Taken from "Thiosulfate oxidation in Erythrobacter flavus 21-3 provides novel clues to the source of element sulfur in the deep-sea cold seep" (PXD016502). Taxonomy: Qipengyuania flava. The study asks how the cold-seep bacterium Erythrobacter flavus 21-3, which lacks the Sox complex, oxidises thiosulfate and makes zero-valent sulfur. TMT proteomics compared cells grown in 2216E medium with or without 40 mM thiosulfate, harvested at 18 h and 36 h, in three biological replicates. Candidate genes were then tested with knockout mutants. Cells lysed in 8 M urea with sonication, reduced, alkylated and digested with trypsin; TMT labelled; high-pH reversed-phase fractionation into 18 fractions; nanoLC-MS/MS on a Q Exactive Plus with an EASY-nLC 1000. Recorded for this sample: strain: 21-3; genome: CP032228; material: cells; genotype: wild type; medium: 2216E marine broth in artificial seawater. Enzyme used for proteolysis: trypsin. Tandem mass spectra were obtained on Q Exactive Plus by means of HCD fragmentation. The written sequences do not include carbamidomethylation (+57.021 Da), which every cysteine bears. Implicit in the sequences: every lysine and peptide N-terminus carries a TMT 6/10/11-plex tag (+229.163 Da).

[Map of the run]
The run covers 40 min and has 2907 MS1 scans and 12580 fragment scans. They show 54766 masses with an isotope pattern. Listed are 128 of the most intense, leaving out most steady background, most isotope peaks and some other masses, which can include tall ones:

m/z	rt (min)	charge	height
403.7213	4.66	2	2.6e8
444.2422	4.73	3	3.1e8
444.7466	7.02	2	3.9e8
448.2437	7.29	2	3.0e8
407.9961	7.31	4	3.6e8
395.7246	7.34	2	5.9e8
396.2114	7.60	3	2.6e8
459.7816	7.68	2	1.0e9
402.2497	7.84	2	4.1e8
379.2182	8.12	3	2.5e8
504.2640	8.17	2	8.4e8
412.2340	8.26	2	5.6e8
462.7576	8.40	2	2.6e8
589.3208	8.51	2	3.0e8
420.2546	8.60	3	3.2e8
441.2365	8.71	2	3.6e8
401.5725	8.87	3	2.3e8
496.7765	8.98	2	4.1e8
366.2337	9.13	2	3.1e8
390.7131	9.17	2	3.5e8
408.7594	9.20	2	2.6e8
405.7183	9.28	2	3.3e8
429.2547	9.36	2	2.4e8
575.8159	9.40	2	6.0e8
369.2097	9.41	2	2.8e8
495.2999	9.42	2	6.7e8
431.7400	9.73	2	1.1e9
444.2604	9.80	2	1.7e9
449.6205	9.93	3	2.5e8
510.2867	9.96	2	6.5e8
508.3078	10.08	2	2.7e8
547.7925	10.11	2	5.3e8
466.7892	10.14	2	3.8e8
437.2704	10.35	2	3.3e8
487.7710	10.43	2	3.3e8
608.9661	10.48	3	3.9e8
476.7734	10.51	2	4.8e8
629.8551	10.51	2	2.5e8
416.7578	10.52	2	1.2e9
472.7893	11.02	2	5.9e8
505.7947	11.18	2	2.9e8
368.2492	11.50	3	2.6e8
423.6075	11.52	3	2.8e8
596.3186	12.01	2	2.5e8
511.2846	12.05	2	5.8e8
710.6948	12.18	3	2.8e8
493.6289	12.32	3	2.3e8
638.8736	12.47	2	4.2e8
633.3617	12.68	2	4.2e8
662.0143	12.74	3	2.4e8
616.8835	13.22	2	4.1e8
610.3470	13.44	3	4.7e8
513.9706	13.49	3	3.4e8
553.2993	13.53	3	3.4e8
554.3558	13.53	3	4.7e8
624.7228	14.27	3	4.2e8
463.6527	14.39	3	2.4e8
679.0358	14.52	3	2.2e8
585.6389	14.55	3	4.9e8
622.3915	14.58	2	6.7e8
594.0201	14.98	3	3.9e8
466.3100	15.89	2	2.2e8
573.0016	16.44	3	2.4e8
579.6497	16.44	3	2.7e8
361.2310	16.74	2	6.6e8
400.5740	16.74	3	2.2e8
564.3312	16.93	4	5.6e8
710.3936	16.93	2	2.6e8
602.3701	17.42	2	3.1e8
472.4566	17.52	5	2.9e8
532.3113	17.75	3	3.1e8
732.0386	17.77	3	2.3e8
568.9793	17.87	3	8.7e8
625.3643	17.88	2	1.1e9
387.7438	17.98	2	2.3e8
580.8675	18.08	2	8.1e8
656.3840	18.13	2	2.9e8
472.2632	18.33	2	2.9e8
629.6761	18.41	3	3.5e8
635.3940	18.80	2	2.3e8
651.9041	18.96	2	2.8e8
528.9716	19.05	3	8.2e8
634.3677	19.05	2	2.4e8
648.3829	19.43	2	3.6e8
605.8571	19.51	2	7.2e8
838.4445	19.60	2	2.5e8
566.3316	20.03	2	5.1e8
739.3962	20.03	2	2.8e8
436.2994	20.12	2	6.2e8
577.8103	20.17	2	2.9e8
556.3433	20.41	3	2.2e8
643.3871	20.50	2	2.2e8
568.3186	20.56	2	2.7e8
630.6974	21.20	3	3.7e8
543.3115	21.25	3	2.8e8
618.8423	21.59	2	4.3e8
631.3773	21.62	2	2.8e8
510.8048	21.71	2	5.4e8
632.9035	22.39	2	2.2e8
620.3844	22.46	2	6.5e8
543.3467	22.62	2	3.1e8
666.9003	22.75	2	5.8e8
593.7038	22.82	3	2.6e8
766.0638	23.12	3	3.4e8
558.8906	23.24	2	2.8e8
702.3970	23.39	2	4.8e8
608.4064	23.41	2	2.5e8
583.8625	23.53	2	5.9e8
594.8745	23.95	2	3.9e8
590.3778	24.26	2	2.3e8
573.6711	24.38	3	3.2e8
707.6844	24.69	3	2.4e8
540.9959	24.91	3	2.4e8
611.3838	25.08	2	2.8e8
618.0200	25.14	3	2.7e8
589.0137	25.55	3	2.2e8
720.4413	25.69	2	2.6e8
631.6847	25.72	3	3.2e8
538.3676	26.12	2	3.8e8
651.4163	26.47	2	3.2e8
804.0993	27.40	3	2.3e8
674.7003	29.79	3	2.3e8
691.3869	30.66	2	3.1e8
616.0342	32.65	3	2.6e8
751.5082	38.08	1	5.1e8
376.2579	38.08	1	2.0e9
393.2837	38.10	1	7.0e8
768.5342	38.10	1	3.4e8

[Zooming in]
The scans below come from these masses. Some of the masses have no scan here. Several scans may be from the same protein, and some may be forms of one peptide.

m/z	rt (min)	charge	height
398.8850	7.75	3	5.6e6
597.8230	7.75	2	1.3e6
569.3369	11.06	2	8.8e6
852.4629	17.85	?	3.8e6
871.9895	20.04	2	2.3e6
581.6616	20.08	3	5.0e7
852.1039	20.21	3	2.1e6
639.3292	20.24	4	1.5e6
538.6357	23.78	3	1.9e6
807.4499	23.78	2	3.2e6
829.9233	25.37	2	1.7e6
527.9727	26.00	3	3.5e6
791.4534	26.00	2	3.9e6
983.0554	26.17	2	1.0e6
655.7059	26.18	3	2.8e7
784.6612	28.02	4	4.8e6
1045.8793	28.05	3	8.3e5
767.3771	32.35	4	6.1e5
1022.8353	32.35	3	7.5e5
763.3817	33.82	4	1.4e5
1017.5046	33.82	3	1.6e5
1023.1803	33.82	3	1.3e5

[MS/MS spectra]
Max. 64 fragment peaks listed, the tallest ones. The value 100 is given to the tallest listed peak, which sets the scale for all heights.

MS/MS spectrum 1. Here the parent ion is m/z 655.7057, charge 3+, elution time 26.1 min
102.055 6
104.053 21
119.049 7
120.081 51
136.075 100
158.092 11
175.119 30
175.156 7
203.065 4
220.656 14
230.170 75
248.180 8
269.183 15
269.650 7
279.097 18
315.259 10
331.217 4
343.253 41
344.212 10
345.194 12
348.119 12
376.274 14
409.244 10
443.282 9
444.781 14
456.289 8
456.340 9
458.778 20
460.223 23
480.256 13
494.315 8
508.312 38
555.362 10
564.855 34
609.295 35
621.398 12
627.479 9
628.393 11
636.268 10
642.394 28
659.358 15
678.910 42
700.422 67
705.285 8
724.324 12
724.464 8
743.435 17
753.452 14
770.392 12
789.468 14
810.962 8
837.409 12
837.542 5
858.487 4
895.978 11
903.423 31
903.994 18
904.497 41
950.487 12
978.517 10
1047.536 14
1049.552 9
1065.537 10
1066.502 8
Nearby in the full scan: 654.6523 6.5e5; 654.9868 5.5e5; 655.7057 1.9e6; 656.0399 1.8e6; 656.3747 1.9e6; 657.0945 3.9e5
Matched peaks: 230.170 -> cleaved tag, 120.081 -> F immonium, 678.910 -> b8(2+), 508.312 -> b5(2+), 609.295 -> y5, 564.855 -> b6(2+), 175.119 -> y1, 460.223 -> b2, 458.778 -> b4(2+), 743.435 -> b9(2+), 753.452 -> y11(2+), 480.256 -> y4, 621.398 -> b7(2+), 837.409 -> y7, 345.194 -> b1, 724.324 -> y6, 950.487 -> y8, 158.092 -> y1-NH3, 409.244 -> b3(2+), 1049.552 -> y9, 810.962 -> y12(2+), 102.055 -> E immonium, 858.487 -> b11-H2O(2+)
Shortlist:
- DDKVVIIDEFTGR (near certain, 99%)
Source protein: Protein translocase subunit SecA (secA, A0A5P6NC11, Qipengyuania flava)

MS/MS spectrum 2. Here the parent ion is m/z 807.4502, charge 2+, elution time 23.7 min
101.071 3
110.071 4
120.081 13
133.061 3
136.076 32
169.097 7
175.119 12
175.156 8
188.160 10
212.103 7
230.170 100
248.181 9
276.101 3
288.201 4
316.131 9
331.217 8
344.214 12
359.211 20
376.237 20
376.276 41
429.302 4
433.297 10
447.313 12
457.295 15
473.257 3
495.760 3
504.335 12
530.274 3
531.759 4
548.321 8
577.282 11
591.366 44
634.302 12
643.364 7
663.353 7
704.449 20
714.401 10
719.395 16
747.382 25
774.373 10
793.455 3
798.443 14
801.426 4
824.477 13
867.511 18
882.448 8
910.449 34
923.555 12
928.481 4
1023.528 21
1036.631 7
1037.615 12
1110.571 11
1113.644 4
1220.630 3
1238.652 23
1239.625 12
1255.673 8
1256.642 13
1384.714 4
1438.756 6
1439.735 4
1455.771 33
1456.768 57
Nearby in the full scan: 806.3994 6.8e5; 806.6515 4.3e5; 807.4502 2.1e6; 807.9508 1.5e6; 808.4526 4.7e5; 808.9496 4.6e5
Matched peaks: 230.170 -> cleaved tag, 591.366 -> y3, 376.276 -> y1, 910.449 -> b5, 136.076 -> Y immonium, 747.382 -> b4, 1238.652 -> y8-NH3, 1023.528 -> b6, 704.449 -> y4, 359.211 -> b1, 867.511 -> y5, 719.395 -> a4, 798.443 -> precursor-H2O(2+), 344.214 -> y4-NH3(2+), 1037.615 -> y7, 504.335 -> y2, 634.302 -> b3, 577.282 -> b2, 1110.571 -> b7, 331.217 -> a1, 882.448 -> a5, 1255.673 -> y8, 1220.630 -> b8-H2O, 101.071 -> Q immonium
Shortlist:
- EW[Dioxidation]GLYISQK (very likely, 90%)
Source protein: AhpC/TSA family protein (D0Y83_10795, A0A5P6NET3, Qipengyuania flava)

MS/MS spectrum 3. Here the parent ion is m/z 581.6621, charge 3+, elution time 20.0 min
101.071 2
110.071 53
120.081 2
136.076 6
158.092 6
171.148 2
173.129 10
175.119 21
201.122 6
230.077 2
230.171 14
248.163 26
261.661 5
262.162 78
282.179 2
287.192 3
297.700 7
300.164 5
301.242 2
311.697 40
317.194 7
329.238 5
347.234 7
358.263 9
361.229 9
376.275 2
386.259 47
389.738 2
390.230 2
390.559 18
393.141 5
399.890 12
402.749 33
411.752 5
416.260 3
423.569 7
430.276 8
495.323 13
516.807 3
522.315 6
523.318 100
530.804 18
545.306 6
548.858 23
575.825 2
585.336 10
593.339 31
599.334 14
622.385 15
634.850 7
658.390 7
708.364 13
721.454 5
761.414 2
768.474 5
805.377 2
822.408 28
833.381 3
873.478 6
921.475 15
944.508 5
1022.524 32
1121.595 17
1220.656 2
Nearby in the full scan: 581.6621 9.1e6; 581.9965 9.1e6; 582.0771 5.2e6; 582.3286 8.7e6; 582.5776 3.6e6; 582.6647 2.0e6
Matched peaks: 523.318 -> b3, 262.162 -> b3(2+), 110.071 -> H immonium, 386.259 -> b2, 311.697 -> b4(2+), 402.749 -> b6-H2O(2+), 1022.524 -> y9, 593.339 -> y5, 822.408 -> y7, 175.119 -> y1, 1121.595 -> y10, 921.475 -> y8, 622.385 -> b4, 230.171 -> cleaved tag, 495.323 -> a3, 708.364 -> y6, 173.129 -> internal-VT-CO, 358.263 -> a2, 361.229 -> b5(2+), 430.276 -> y4, 317.194 -> y3, 158.092 -> y1-NH3, 201.122 -> internal-VT, 136.076 -> Y immonium, 411.752 -> b6(2+), 721.454 -> b5, 393.141 -> internal-NDY, 300.164 -> y3-NH3, 287.192 -> b1, 230.077 -> internal-ND, 805.377 -> y7-NH3, 575.825 -> b9(2+), 1220.656 -> y11
Shortlist:
- GVHVVTVNDYLAAR (near certain, 99%)
Source protein: Protein translocase subunit SecA (secA, A0A5P6NC11, Qipengyuania flava)

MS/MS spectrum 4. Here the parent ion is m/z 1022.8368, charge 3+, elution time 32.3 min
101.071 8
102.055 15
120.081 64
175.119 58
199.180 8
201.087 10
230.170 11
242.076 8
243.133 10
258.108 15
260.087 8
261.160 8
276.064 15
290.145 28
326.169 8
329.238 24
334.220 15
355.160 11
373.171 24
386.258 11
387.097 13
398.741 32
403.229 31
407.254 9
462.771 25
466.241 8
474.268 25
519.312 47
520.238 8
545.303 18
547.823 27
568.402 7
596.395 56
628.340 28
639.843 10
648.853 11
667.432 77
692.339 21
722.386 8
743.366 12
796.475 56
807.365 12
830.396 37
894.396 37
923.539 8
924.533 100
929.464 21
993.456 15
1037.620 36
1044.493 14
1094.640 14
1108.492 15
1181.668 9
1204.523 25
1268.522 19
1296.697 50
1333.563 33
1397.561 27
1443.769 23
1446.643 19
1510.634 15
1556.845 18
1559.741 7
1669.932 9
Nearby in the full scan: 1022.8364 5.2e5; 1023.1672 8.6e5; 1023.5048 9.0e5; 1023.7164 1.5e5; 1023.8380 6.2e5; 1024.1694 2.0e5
Matched peaks: 924.533 -> b7, 667.432 -> b5, 120.081 -> F immonium, 175.119 -> y1, 596.395 -> b4, 796.475 -> b6, 1296.697 -> b11, 894.396 -> y8, 830.396 -> y8-CH4SO, 1037.620 -> b8, 1333.563 -> y12-CH4SO, 403.229 -> y3, 628.340 -> y6-CH4SO, 290.145 -> y2, 1397.561 -> y12, 1204.523 -> y11-CH4SO, 474.268 -> y4, 373.171 -> internal-LGSD, 329.238 -> b1, 1443.769 -> b12, 692.339 -> y6, 929.464 -> y9-CH4SO, 1268.522 -> y11, 1446.643 -> y13-CH4SO, 1556.845 -> b13, 545.303 -> y5, 276.064 -> internal-CD, 993.456 -> y9, 102.055 -> E immonium, 258.108 -> internal-EQ, 1108.492 -> y10, 1094.640 -> b9, 1044.493 -> y10-CH4SO, 807.365 -> y7, 743.366 -> y7-CH4SO, 230.170 -> cleaved tag, 386.258 -> b2, 201.087 -> internal-AE, 243.133 -> internal-IE, 1181.668 -> b10, 1669.932 -> b14, 242.076 -> internal-GSD-H2O, 261.160 -> internal-FL, 260.087 -> internal-GSD, 101.071 -> Q immonium, 1559.741 -> y14-CH4SO, 568.402 -> a4
Shortlist:
- VGPLAEQLGSDFLIECDVSDM[Oxidation]AALDR (near certain, 99%)
Source protein: Enoyl-[acyl-carrier-protein] reductase [NADH] (fabI1, A0A3T1CER1, Qipengyuania flava)

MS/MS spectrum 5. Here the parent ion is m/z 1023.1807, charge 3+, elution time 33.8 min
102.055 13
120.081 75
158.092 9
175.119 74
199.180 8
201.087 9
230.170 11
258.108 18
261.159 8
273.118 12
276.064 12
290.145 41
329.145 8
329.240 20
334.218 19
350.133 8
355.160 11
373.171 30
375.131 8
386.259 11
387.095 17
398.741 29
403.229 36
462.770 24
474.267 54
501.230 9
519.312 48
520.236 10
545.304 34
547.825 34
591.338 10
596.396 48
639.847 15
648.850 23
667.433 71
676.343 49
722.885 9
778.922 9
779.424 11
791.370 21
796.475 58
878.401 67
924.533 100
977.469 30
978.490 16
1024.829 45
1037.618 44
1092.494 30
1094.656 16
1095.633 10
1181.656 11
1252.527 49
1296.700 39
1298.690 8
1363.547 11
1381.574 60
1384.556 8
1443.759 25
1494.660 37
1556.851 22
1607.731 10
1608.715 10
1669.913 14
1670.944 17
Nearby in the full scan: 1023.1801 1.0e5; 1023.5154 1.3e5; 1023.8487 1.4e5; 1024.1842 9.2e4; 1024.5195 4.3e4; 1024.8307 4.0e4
Matched peaks: 924.533 -> b7, 120.081 -> F immonium, 175.119 -> y1, 667.433 -> b5, 796.475 -> b6, 474.267 -> y4, 596.396 -> b4, 1037.618 -> b8, 290.145 -> y2, 1296.700 -> b11, 403.229 -> y3, 545.304 -> y5, 373.171 -> internal-LGSD, 1443.759 -> b12, 1556.851 -> b13, 329.240 -> b1, 258.108 -> internal-EQ, 102.055 -> E immonium, 276.064 -> internal-CD, 273.118 -> y2-NH3, 386.259 -> b2, 230.170 -> cleaved tag, 201.087 -> internal-AE, 158.092 -> y1-NH3, 261.159 -> internal-FL, 329.145 -> internal-AEQ, 375.131 -> internal-CDV, 350.133 -> internal-SDF
Shortlist:
- VGPLAEQLGSDFLIECDVSDM[Oxidation]AALDR with an M+1 precursor (very likely, 90%)
Source protein: Enoyl-[acyl-carrier-protein] reductase [NADH] (fabI1, A0A3T1CER1, Qipengyuania flava)

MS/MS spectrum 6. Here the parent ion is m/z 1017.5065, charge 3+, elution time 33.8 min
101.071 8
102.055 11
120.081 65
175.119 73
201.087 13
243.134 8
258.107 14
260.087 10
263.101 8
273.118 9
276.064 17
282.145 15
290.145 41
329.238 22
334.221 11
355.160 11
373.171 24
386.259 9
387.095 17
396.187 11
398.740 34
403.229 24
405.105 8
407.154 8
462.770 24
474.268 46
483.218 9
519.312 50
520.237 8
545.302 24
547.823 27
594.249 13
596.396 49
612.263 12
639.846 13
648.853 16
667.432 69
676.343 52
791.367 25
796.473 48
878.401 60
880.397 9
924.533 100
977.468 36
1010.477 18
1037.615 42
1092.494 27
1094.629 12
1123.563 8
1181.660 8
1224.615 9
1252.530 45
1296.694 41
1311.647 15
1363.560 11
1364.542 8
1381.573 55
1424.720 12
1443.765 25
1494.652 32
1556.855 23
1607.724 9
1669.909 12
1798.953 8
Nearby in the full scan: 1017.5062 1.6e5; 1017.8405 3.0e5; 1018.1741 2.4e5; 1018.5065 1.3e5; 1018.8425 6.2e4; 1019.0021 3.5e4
Compared with scan 4, this peptide measures about 15.99 Da lighter. The peaks in common include scan 4's b11, b12, b13, y1, y2, y3, y4 and y5. Shifted by that mass: scan 4's y6 to 676.343, y7 to 791.367, y8 to 878.401, y9 to 977.468, y10 to 1092.494.
Matched peaks: 924.533 -> b7, 175.119 -> y1, 667.432 -> b5, 120.081 -> F immonium, 878.401 -> y8, 1381.573 -> y12, 676.343 -> y6, 596.396 -> b4, 796.473 -> b6, 474.268 -> y4, 1252.530 -> y11, 1037.615 -> b8, 1296.694 -> b11, 290.145 -> y2, 977.468 -> y9, 1494.652 -> y13, 1092.494 -> y10, 1443.765 -> b12, 791.367 -> y7, 545.302 -> y5, 373.171 -> internal-LGSD, 403.229 -> y3, 1556.855 -> b13, 329.238 -> b1, 276.064 -> internal-CD, 387.095 -> internal-ECD-H2O, 258.107 -> internal-EQ, 201.087 -> internal-AE, 1094.629 -> b9, 102.055 -> E immonium, 396.187 -> y7(2+), 1363.560 -> y12-H2O, 260.087 -> internal-GSD, 273.118 -> y2-NH3, 1607.724 -> y14, 386.259 -> b2, 1364.542 -> y12-NH3, 243.134 -> internal-IE, 405.105 -> internal-ECD, 1181.660 -> b10, 101.071 -> Q immonium, 407.154 -> internal-GSDF, 263.101 -> internal-DF
Shortlist:
- VGPLAEQLGSDFLIECDVSDMAALDR (near certain, 99%)
Source protein: Enoyl-[acyl-carrier-protein] reductase [NADH] (fabI1, A0A3T1CER1, Qipengyuania flava)

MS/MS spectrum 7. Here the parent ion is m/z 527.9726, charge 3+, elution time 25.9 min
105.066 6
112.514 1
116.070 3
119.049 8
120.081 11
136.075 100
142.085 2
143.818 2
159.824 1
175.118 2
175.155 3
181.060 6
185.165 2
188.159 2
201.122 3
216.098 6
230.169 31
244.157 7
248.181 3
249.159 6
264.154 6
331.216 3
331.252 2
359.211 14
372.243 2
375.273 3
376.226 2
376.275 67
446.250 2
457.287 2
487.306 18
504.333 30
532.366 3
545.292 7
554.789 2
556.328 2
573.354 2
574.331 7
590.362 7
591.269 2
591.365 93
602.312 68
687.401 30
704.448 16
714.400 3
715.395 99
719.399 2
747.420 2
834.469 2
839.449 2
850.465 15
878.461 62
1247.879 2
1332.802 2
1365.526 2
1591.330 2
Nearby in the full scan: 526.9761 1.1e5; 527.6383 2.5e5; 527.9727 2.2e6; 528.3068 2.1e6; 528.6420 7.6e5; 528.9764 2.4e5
Against scan 2, this peptide measures about 31.99 Da lighter. Shared peaks include that scan's b1, y1, y2, y3 and y4. Shifted by that mass: that scan's b2 to 545.292, b3 to 602.312, b4 to 715.395, b5 to 878.461.
Matched peaks: 136.075 -> Y immonium, 715.395 -> b4, 591.365 -> y3, 602.312 -> b3, 376.275 -> y1, 878.461 -> b5, 230.169 -> cleaved tag, 504.333 -> y2, 687.401 -> a4, 487.306 -> y2-NH3, 704.448 -> y4, 850.465 -> a5, 359.211 -> b1, 244.157 -> y2-NH3(2+), 545.292 -> b2, 216.098 -> internal-SQ, 331.216 -> a1, 201.122 -> internal-IS, 573.354 -> y3-H2O
Shortlist:
- EWGLYISQK (near certain, 99%)
Source protein: AhpC/TSA family protein (D0Y83_10795, A0A5P6NET3, Qipengyuania flava)

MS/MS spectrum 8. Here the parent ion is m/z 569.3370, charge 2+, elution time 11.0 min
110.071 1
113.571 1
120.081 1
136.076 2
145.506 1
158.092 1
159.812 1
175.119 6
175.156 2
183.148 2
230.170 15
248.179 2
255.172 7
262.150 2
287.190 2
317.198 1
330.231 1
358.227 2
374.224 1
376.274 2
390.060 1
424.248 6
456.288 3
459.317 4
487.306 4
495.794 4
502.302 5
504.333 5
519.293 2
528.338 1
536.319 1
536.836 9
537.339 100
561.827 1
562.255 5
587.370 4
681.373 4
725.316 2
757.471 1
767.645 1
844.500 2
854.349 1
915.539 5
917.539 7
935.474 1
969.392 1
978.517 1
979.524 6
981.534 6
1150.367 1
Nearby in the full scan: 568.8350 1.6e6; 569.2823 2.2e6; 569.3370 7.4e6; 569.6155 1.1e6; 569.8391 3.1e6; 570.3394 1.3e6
Matched peaks: 537.339 -> precursor-CH4SO(2+), 230.170 -> cleaved tag, 504.333 -> y3, 459.317 -> a3, 587.370 -> y4-CH4SO, 487.306 -> b3, 376.274 -> y1, 374.224 -> b2, 317.198 -> b1, 757.471 -> y6-CH4SO
Shortlist:
- SGLM[Oxidation]AGK (toss-up, 60%)
- anything else (toss-up, 40%)
Source protein: Enoyl-[acyl-carrier-protein] reductase [NADH] (fabI1, A0A3T1CER1, Qipengyuania flava), if the peptide is right

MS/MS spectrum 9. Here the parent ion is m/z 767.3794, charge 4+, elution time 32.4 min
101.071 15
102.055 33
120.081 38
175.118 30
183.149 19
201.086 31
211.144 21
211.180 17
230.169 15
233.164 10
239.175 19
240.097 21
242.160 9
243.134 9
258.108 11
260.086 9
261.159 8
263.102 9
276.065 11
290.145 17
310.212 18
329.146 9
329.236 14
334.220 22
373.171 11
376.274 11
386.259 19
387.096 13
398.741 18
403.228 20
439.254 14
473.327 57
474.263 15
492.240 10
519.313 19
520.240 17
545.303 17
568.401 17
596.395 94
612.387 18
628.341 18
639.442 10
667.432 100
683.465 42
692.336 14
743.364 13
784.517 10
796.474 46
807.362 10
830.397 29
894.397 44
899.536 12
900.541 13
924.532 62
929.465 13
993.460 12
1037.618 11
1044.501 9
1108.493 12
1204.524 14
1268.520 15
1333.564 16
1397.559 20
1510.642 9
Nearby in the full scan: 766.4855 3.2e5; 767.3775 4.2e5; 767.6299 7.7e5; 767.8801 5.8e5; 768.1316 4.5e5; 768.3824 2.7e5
The same neutral mass as scan 4, in a different charge state and at about the same time. The peaks in common include scan 4's y5, y6, y7, y8, y9, y10, y11 and y12.
Matched peaks: 667.432 -> b5, 596.395 -> b4, 924.532 -> b7, 796.474 -> b6, 894.397 -> y8, 120.081 -> F immonium, 102.055 -> E immonium, 201.086 -> internal-AE, 175.118 -> y1, 830.397 -> y8-CH4SO, 240.097 -> internal-EQ-H2O, 211.144 -> internal-PL, 1397.559 -> y12, 403.228 -> y3, 386.259 -> b2, 183.149 -> internal-PL-CO, 628.341 -> y6-CH4SO, 568.401 -> a4, 545.303 -> y5, 290.145 -> y2, 1333.564 -> y12-CH4SO, 101.071 -> Q immonium, 230.169 -> cleaved tag, 1268.520 -> y11, 474.263 -> y4, 329.236 -> b1, 1204.524 -> y11-CH4SO, 692.336 -> y6, 743.364 -> y7-CH4SO, 929.465 -> y9-CH4SO, 1108.493 -> y10, 993.460 -> y9, 373.171 -> internal-LGSD, 276.065 -> internal-CD, 258.108 -> internal-EQ, 1037.618 -> b8, 233.164 -> internal-FL-CO, 807.362 -> y7, 329.146 -> internal-AEQ, 263.102 -> internal-DF, 1510.642 -> y13, 243.134 -> internal-IE, 260.086 -> internal-GSD, 261.159 -> internal-FL
Shortlist:
- VGPLAEQLGSDFLIECDVSDM[Oxidation]AALDR (near certain, 99%)
Source protein: Enoyl-[acyl-carrier-protein] reductase [NADH] (fabI1, A0A3T1CER1, Qipengyuania flava)

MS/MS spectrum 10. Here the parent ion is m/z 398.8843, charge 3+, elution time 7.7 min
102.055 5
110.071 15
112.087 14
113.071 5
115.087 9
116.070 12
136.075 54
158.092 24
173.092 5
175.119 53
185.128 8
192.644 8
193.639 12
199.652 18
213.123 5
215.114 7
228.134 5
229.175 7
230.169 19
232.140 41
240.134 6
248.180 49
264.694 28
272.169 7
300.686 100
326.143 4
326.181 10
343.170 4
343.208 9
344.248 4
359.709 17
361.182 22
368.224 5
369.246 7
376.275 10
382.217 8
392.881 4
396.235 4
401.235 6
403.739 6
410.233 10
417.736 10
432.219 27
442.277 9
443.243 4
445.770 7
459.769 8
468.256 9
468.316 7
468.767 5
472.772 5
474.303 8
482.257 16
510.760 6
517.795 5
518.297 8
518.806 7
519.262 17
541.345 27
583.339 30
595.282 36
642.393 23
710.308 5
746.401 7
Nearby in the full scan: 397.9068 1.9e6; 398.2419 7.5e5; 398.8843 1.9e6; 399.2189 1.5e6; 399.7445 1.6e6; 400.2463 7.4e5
Matched peaks: 300.686 -> b3(2+), 136.075 -> Y immonium, 175.119 -> y1, 232.140 -> y2, 595.282 -> y5, 583.339 -> b3-NH3, 432.219 -> y4, 158.092 -> y1-NH3, 361.182 -> y3, 230.169 -> cleaved tag, 482.257 -> b6(2+), 112.087 -> R-NH3 immonium, 193.639 -> b1(2+), 417.736 -> b5(2+), 382.217 -> b4(2+), 215.114 -> y2-NH3, 468.316 -> b2-NH3, 746.401 -> b4-NH3, 710.308 -> y6, 102.055 -> E immonium, 343.170 -> y3-H2O, 392.881 -> precursor-H2O(3+)
Shortlist:
- RVDYAEGR (near certain, 99%)
Source protein: Phage shock protein PspA (EKJ_24260, A0A3T1CKR3, Qipengyuania flava)

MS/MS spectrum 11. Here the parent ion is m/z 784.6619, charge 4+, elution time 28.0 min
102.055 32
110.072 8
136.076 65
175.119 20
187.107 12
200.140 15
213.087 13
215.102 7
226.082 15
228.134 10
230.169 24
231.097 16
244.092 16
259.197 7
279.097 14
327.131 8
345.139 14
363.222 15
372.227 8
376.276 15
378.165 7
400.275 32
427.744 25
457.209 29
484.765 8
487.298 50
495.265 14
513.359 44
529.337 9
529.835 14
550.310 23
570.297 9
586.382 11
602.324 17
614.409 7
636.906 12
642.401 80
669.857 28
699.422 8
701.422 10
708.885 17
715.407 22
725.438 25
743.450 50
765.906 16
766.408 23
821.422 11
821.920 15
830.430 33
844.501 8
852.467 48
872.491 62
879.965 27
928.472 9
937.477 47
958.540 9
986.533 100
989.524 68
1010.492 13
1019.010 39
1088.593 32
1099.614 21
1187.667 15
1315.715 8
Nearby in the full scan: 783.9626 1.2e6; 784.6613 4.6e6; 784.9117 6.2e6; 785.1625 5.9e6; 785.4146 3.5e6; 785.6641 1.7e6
Matched peaks: 986.533 -> b7, 642.401 -> b4, 989.524 -> y8, 136.076 -> Y immonium, 872.491 -> b6, 487.298 -> y4, 743.450 -> b5, 852.467 -> y7, 937.477 -> y16(2+), 513.359 -> b3, 1019.010 -> y17(2+), 830.430 -> y14(2+), 1088.593 -> y9, 400.275 -> b2, 102.055 -> E immonium, 879.965 -> y15(2+), 725.438 -> b5-H2O, 230.169 -> cleaved tag, 766.408 -> y13(2+) iso1, 715.407 -> y6, 1099.614 -> b8, 175.119 -> y1, 602.324 -> y5, 708.885 -> y12(2+), 765.906 -> y13(2+), 244.092 -> internal-EN, 231.097 -> internal-ET, 1187.667 -> y10, 200.140 -> internal-NL-CO, 226.082 -> internal-EN-H2O, 821.920 -> y14-NH3(2+), 279.097 -> internal-YD, 495.265 -> y8(2+), 345.139 -> internal-TEN, 213.087 -> internal-ET-H2O, 1010.492 -> y17-NH3(2+), 187.107 -> internal-DV-CO, 821.422 -> y14-H2O(2+), 228.134 -> internal-NL, 958.540 -> a7, 928.472 -> y16-H2O(2+), 1315.715 -> y11, 327.131 -> internal-TEN-H2O, 844.501 -> a6, 110.072 -> H immonium, 259.197 -> a1, 614.409 -> a4, 378.165 -> internal-YDV, 215.102 -> internal-DV
Shortlist:
- GILETENLYDVENTQVVHHLDQALR (near certain, 99%)
Source protein: Protein translocase subunit SecA (secA, A0A5P6NC11, Qipengyuania flava)

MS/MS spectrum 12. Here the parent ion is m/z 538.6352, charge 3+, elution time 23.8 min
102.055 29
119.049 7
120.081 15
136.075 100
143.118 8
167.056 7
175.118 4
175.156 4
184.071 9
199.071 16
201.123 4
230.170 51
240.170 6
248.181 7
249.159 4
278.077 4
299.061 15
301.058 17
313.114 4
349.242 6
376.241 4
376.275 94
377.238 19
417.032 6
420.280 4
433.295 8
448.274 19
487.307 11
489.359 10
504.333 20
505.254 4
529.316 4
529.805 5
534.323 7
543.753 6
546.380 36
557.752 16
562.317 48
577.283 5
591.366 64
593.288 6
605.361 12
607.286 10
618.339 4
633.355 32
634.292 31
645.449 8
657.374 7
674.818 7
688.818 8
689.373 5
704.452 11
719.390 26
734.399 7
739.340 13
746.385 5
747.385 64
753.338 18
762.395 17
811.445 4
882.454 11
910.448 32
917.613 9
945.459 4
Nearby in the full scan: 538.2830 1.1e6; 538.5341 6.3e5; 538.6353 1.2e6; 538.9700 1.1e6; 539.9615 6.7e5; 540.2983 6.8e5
The same neutral mass as scan 2, at another charge and at about the same time. The peaks in common include scan 2's b2, b4, b5, y1, y2, y3 and y4.
Matched peaks: 136.075 -> Y immonium, 376.275 -> y1, 591.366 -> y3, 747.385 -> b4, 230.170 -> cleaved tag, 910.448 -> b5, 102.055 -> E immonium, 719.390 -> a4, 504.333 -> y2, 704.452 -> y4, 487.307 -> y2-NH3, 882.454 -> a5, 577.283 -> b2, 201.123 -> internal-IS
Shortlist:
- EW[Dioxidation]GLYISQK (very likely, 90%)
Source protein: AhpC/TSA family protein (D0Y83_10795, A0A5P6NET3, Qipengyuania flava)

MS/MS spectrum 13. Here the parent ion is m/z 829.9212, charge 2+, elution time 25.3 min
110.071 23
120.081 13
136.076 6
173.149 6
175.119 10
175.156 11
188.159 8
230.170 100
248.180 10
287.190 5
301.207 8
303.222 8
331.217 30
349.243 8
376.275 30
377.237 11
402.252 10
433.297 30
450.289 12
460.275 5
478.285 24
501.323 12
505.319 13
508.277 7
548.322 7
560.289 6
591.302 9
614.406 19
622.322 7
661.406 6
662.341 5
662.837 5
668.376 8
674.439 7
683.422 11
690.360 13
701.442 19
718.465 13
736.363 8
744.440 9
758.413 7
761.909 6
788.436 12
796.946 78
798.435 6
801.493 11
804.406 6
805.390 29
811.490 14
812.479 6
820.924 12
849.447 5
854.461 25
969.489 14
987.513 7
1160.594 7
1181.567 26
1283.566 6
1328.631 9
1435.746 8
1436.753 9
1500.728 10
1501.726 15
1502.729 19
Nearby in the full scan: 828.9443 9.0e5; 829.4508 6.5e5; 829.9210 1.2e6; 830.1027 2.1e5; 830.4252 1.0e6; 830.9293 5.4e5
Matched peaks: 230.170 -> cleaved tag, 376.275 -> y1, 331.217 -> b1, 805.390 -> b5, 1181.567 -> y7, 854.461 -> y4, 478.285 -> b2, 969.489 -> y5, 120.081 -> F immonium, 690.360 -> b4, 505.319 -> y2, 820.924 -> precursor-H2O(2+), 450.289 -> a2, 1328.631 -> y8, 668.376 -> y3, 303.222 -> a1, 136.076 -> Y immonium, 1283.566 -> b8, 460.275 -> b2-H2O
Shortlist:
- TFPDDWYEK (very likely, 90%)
Source protein: Protein translocase subunit SecA (secA, A0A5P6NC11, Qipengyuania flava)
Further peaks fit a co-eluting peptide: FMNNLM[Oxidation]LDGK (2+), giving 433.297 -> y2, 508.277 -> b2, 548.322 -> y3, 622.322 -> b3, 661.406 -> y4, 736.363 -> b4, 849.447 -> b5

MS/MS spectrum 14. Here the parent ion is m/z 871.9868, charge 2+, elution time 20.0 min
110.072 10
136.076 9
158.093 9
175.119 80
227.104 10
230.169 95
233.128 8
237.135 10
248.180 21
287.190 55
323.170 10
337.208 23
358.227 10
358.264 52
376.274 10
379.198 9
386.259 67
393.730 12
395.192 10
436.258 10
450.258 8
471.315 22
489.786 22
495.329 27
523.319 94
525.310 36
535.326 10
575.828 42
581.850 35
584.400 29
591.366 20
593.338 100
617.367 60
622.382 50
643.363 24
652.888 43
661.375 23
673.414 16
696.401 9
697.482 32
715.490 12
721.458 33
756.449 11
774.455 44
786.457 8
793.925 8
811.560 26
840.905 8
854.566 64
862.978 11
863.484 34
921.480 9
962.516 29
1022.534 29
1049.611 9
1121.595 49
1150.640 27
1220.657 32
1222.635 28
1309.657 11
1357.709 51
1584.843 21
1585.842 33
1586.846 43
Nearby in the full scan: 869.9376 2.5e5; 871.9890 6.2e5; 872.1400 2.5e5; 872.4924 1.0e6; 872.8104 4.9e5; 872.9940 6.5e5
Same neutral mass as scan 3, at another charge and at about the same time. The peaks in common include scan 3's b5, b9(2+), y1, y5, y8, y9, y10 and y11.
Matched peaks: 593.338 -> y5, 230.169 -> cleaved tag, 523.319 -> b3, 175.119 -> y1, 386.259 -> b2, 287.190 -> b1, 358.264 -> a2, 1357.709 -> y12, 622.382 -> b4, 1121.595 -> y10, 575.828 -> b9(2+), 863.484 -> precursor-NH3(2+), 721.458 -> b5, 1220.657 -> y11, 1022.534 -> y9, 1150.640 -> b9, 495.329 -> a3, 862.978 -> precursor-H2O(2+), 237.135 -> internal-VH, 110.072 -> H immonium, 136.076 -> Y immonium, 921.480 -> y8, 158.093 -> y1-NH3
Shortlist:
- GVHVVTVNDYLAAR (near certain, 99%)
Source protein: Protein translocase subunit SecA (secA, A0A5P6NC11, Qipengyuania flava)

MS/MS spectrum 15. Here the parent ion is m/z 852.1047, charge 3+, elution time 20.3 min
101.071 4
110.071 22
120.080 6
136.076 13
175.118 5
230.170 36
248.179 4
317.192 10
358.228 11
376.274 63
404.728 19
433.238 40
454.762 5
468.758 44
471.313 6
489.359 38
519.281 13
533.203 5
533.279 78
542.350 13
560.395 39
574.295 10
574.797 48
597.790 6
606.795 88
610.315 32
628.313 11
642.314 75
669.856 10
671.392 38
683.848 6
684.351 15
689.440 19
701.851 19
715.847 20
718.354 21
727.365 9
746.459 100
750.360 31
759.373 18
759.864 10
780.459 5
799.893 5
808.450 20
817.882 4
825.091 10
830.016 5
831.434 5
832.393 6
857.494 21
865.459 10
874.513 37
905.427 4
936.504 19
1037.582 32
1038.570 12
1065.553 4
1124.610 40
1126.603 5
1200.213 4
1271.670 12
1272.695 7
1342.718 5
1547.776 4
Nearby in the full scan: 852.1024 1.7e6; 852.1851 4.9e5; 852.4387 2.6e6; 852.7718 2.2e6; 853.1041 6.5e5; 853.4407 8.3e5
Matched peaks: 746.459 -> y5, 606.795 -> b9(2+), 533.279 -> b8(2+), 642.314 -> b10(2+), 376.274 -> y1, 468.758 -> b7(2+), 433.238 -> b6(2+), 1124.610 -> y8, 560.395 -> y3, 489.359 -> y2, 671.392 -> b4, 874.513 -> y6, 230.170 -> cleaved tag, 1037.582 -> y7, 750.360 -> b12-H2O(2+), 110.071 -> H immonium, 857.494 -> y6-NH3, 808.450 -> b5, 715.847 -> b11(2+), 689.440 -> y4, 404.728 -> b5(2+), 936.504 -> b7, 759.373 -> b12(2+), 542.350 -> b3, 136.076 -> Y immonium, 1271.670 -> y9, 358.228 -> b1, 597.790 -> b9-H2O(2+), 120.080 -> F immonium, 471.313 -> b2, 832.393 -> b13-NH3(2+), 780.459 -> a5, 1342.718 -> y10, 1065.553 -> b8, 101.071 -> Q immonium
Shortlist:
- QLAEHGAEM[Oxidation]AFSYQGEALK (near certain, 99%)
Source protein: Enoyl-[acyl-carrier-protein] reductase [NADH] (fabI1, A0A3T1CER1, Qipengyuania flava)

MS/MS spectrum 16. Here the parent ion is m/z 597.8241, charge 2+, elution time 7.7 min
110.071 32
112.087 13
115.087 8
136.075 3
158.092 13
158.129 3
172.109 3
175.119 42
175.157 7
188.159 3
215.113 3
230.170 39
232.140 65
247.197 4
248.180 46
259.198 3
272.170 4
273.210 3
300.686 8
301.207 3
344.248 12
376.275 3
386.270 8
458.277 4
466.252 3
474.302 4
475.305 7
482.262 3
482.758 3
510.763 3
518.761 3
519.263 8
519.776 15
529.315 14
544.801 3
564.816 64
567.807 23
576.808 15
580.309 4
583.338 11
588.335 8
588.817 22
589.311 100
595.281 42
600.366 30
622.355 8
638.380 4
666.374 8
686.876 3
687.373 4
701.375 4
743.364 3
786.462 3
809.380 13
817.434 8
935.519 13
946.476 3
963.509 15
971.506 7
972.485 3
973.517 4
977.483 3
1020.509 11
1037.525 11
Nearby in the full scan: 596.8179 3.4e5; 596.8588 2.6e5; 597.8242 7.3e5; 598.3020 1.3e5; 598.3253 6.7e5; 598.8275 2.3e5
The same neutral mass as scan 10, in a different charge state and at about the same time. Recurring here: scan 10's b6(2+), y1, y2 and y5.
Matched peaks: 589.311 -> precursor-NH3(2+), 232.140 -> y2, 595.281 -> y5, 175.119 -> y1, 230.170 -> cleaved tag, 600.366 -> b3, 588.817 -> precursor-H2O(2+), 963.509 -> b6, 809.380 -> y7, 112.087 -> R-NH3 immonium, 158.092 -> y1-NH3, 583.338 -> b3-NH3, 386.270 -> b1, 817.434 -> b5-NH3, 510.763 -> b7(2+), 946.476 -> b6-NH3, 136.075 -> Y immonium, 215.113 -> y2-NH3, 482.262 -> b6(2+)
Shortlist:
- RVDYAEGR (very likely, 85%)
- anything else (long shot, 15%)
Source protein: Phage shock protein PspA (EKJ_24260, A0A3T1CKR3, Qipengyuania flava)

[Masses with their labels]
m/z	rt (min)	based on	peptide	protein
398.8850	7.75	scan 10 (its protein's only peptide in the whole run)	RVDYAEGR	Phage shock protein PspA (A0A3T1CKR3) (rests on one peptide)
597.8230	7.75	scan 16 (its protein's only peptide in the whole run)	RVDYAEGR	Phage shock protein PspA (A0A3T1CKR3) (rests on one peptide)
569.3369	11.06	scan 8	SGLM[Oxidation]AGK (uncertain)	fabI1, if the peptide is right
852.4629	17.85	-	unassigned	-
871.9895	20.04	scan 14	GVHVVTVNDYLAAR	secA
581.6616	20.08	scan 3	GVHVVTVNDYLAAR	secA
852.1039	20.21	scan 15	QLAEHGAEM[Oxidation]AFSYQGEALK	fabI1
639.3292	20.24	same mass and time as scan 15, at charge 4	QLAEHGAEM[Oxidation]AFSYQGEALK	fabI1
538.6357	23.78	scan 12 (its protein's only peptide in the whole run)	EW[Dioxidation]GLYISQK	AhpC/TSA family protein (A0A5P6NET3) (rests on one peptide)
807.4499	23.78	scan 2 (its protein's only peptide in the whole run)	EW[Dioxidation]GLYISQK	AhpC/TSA family protein (A0A5P6NET3) (rests on one peptide)
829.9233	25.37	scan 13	TFPDDWYEK	secA
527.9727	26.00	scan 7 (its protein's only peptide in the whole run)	EWGLYISQK	AhpC/TSA family protein (A0A5P6NET3) (rests on one peptide)
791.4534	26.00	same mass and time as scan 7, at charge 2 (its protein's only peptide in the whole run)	EWGLYISQK	AhpC/TSA family protein (A0A5P6NET3) (rests on one peptide)
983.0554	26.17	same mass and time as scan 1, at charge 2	DDKVVIIDEFTGR	secA
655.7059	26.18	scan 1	DDKVVIIDEFTGR	secA
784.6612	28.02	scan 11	GILETENLYDVENTQVVHHLDQALR	secA
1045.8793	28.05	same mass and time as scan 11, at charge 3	GILETENLYDVENTQVVHHLDQALR	secA
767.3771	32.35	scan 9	VGPLAEQLGSDFLIECDVSDM[Oxidation]AALDR	fabI1
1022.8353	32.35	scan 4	VGPLAEQLGSDFLIECDVSDM[Oxidation]AALDR	fabI1
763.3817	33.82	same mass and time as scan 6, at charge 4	VGPLAEQLGSDFLIECDVSDMAALDR	fabI1
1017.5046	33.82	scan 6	VGPLAEQLGSDFLIECDVSDMAALDR	fabI1
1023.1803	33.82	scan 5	VGPLAEQLGSDFLIECDVSDM[Oxidation]AALDR with an M+1 precursor	fabI1

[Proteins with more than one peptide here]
- Scans 1, 3, 11, 13 and 14: 4 peptides of Protein translocase subunit SecA (secA, A0A5P6NC11, Qipengyuania flava). These scans cover residues 125-138, 245-253, 278-302 and 317-329 of its 921 residues.
- Scans 4, 5, 6, 9 and 15: 2 peptides of Enoyl-[acyl-carrier-protein] reductase [NADH] (fabI1, A0A3T1CER1, Qipengyuania flava). These scans cover residues 28-46 and 49-74 of its 269 residues. Scan 8 may belong here too.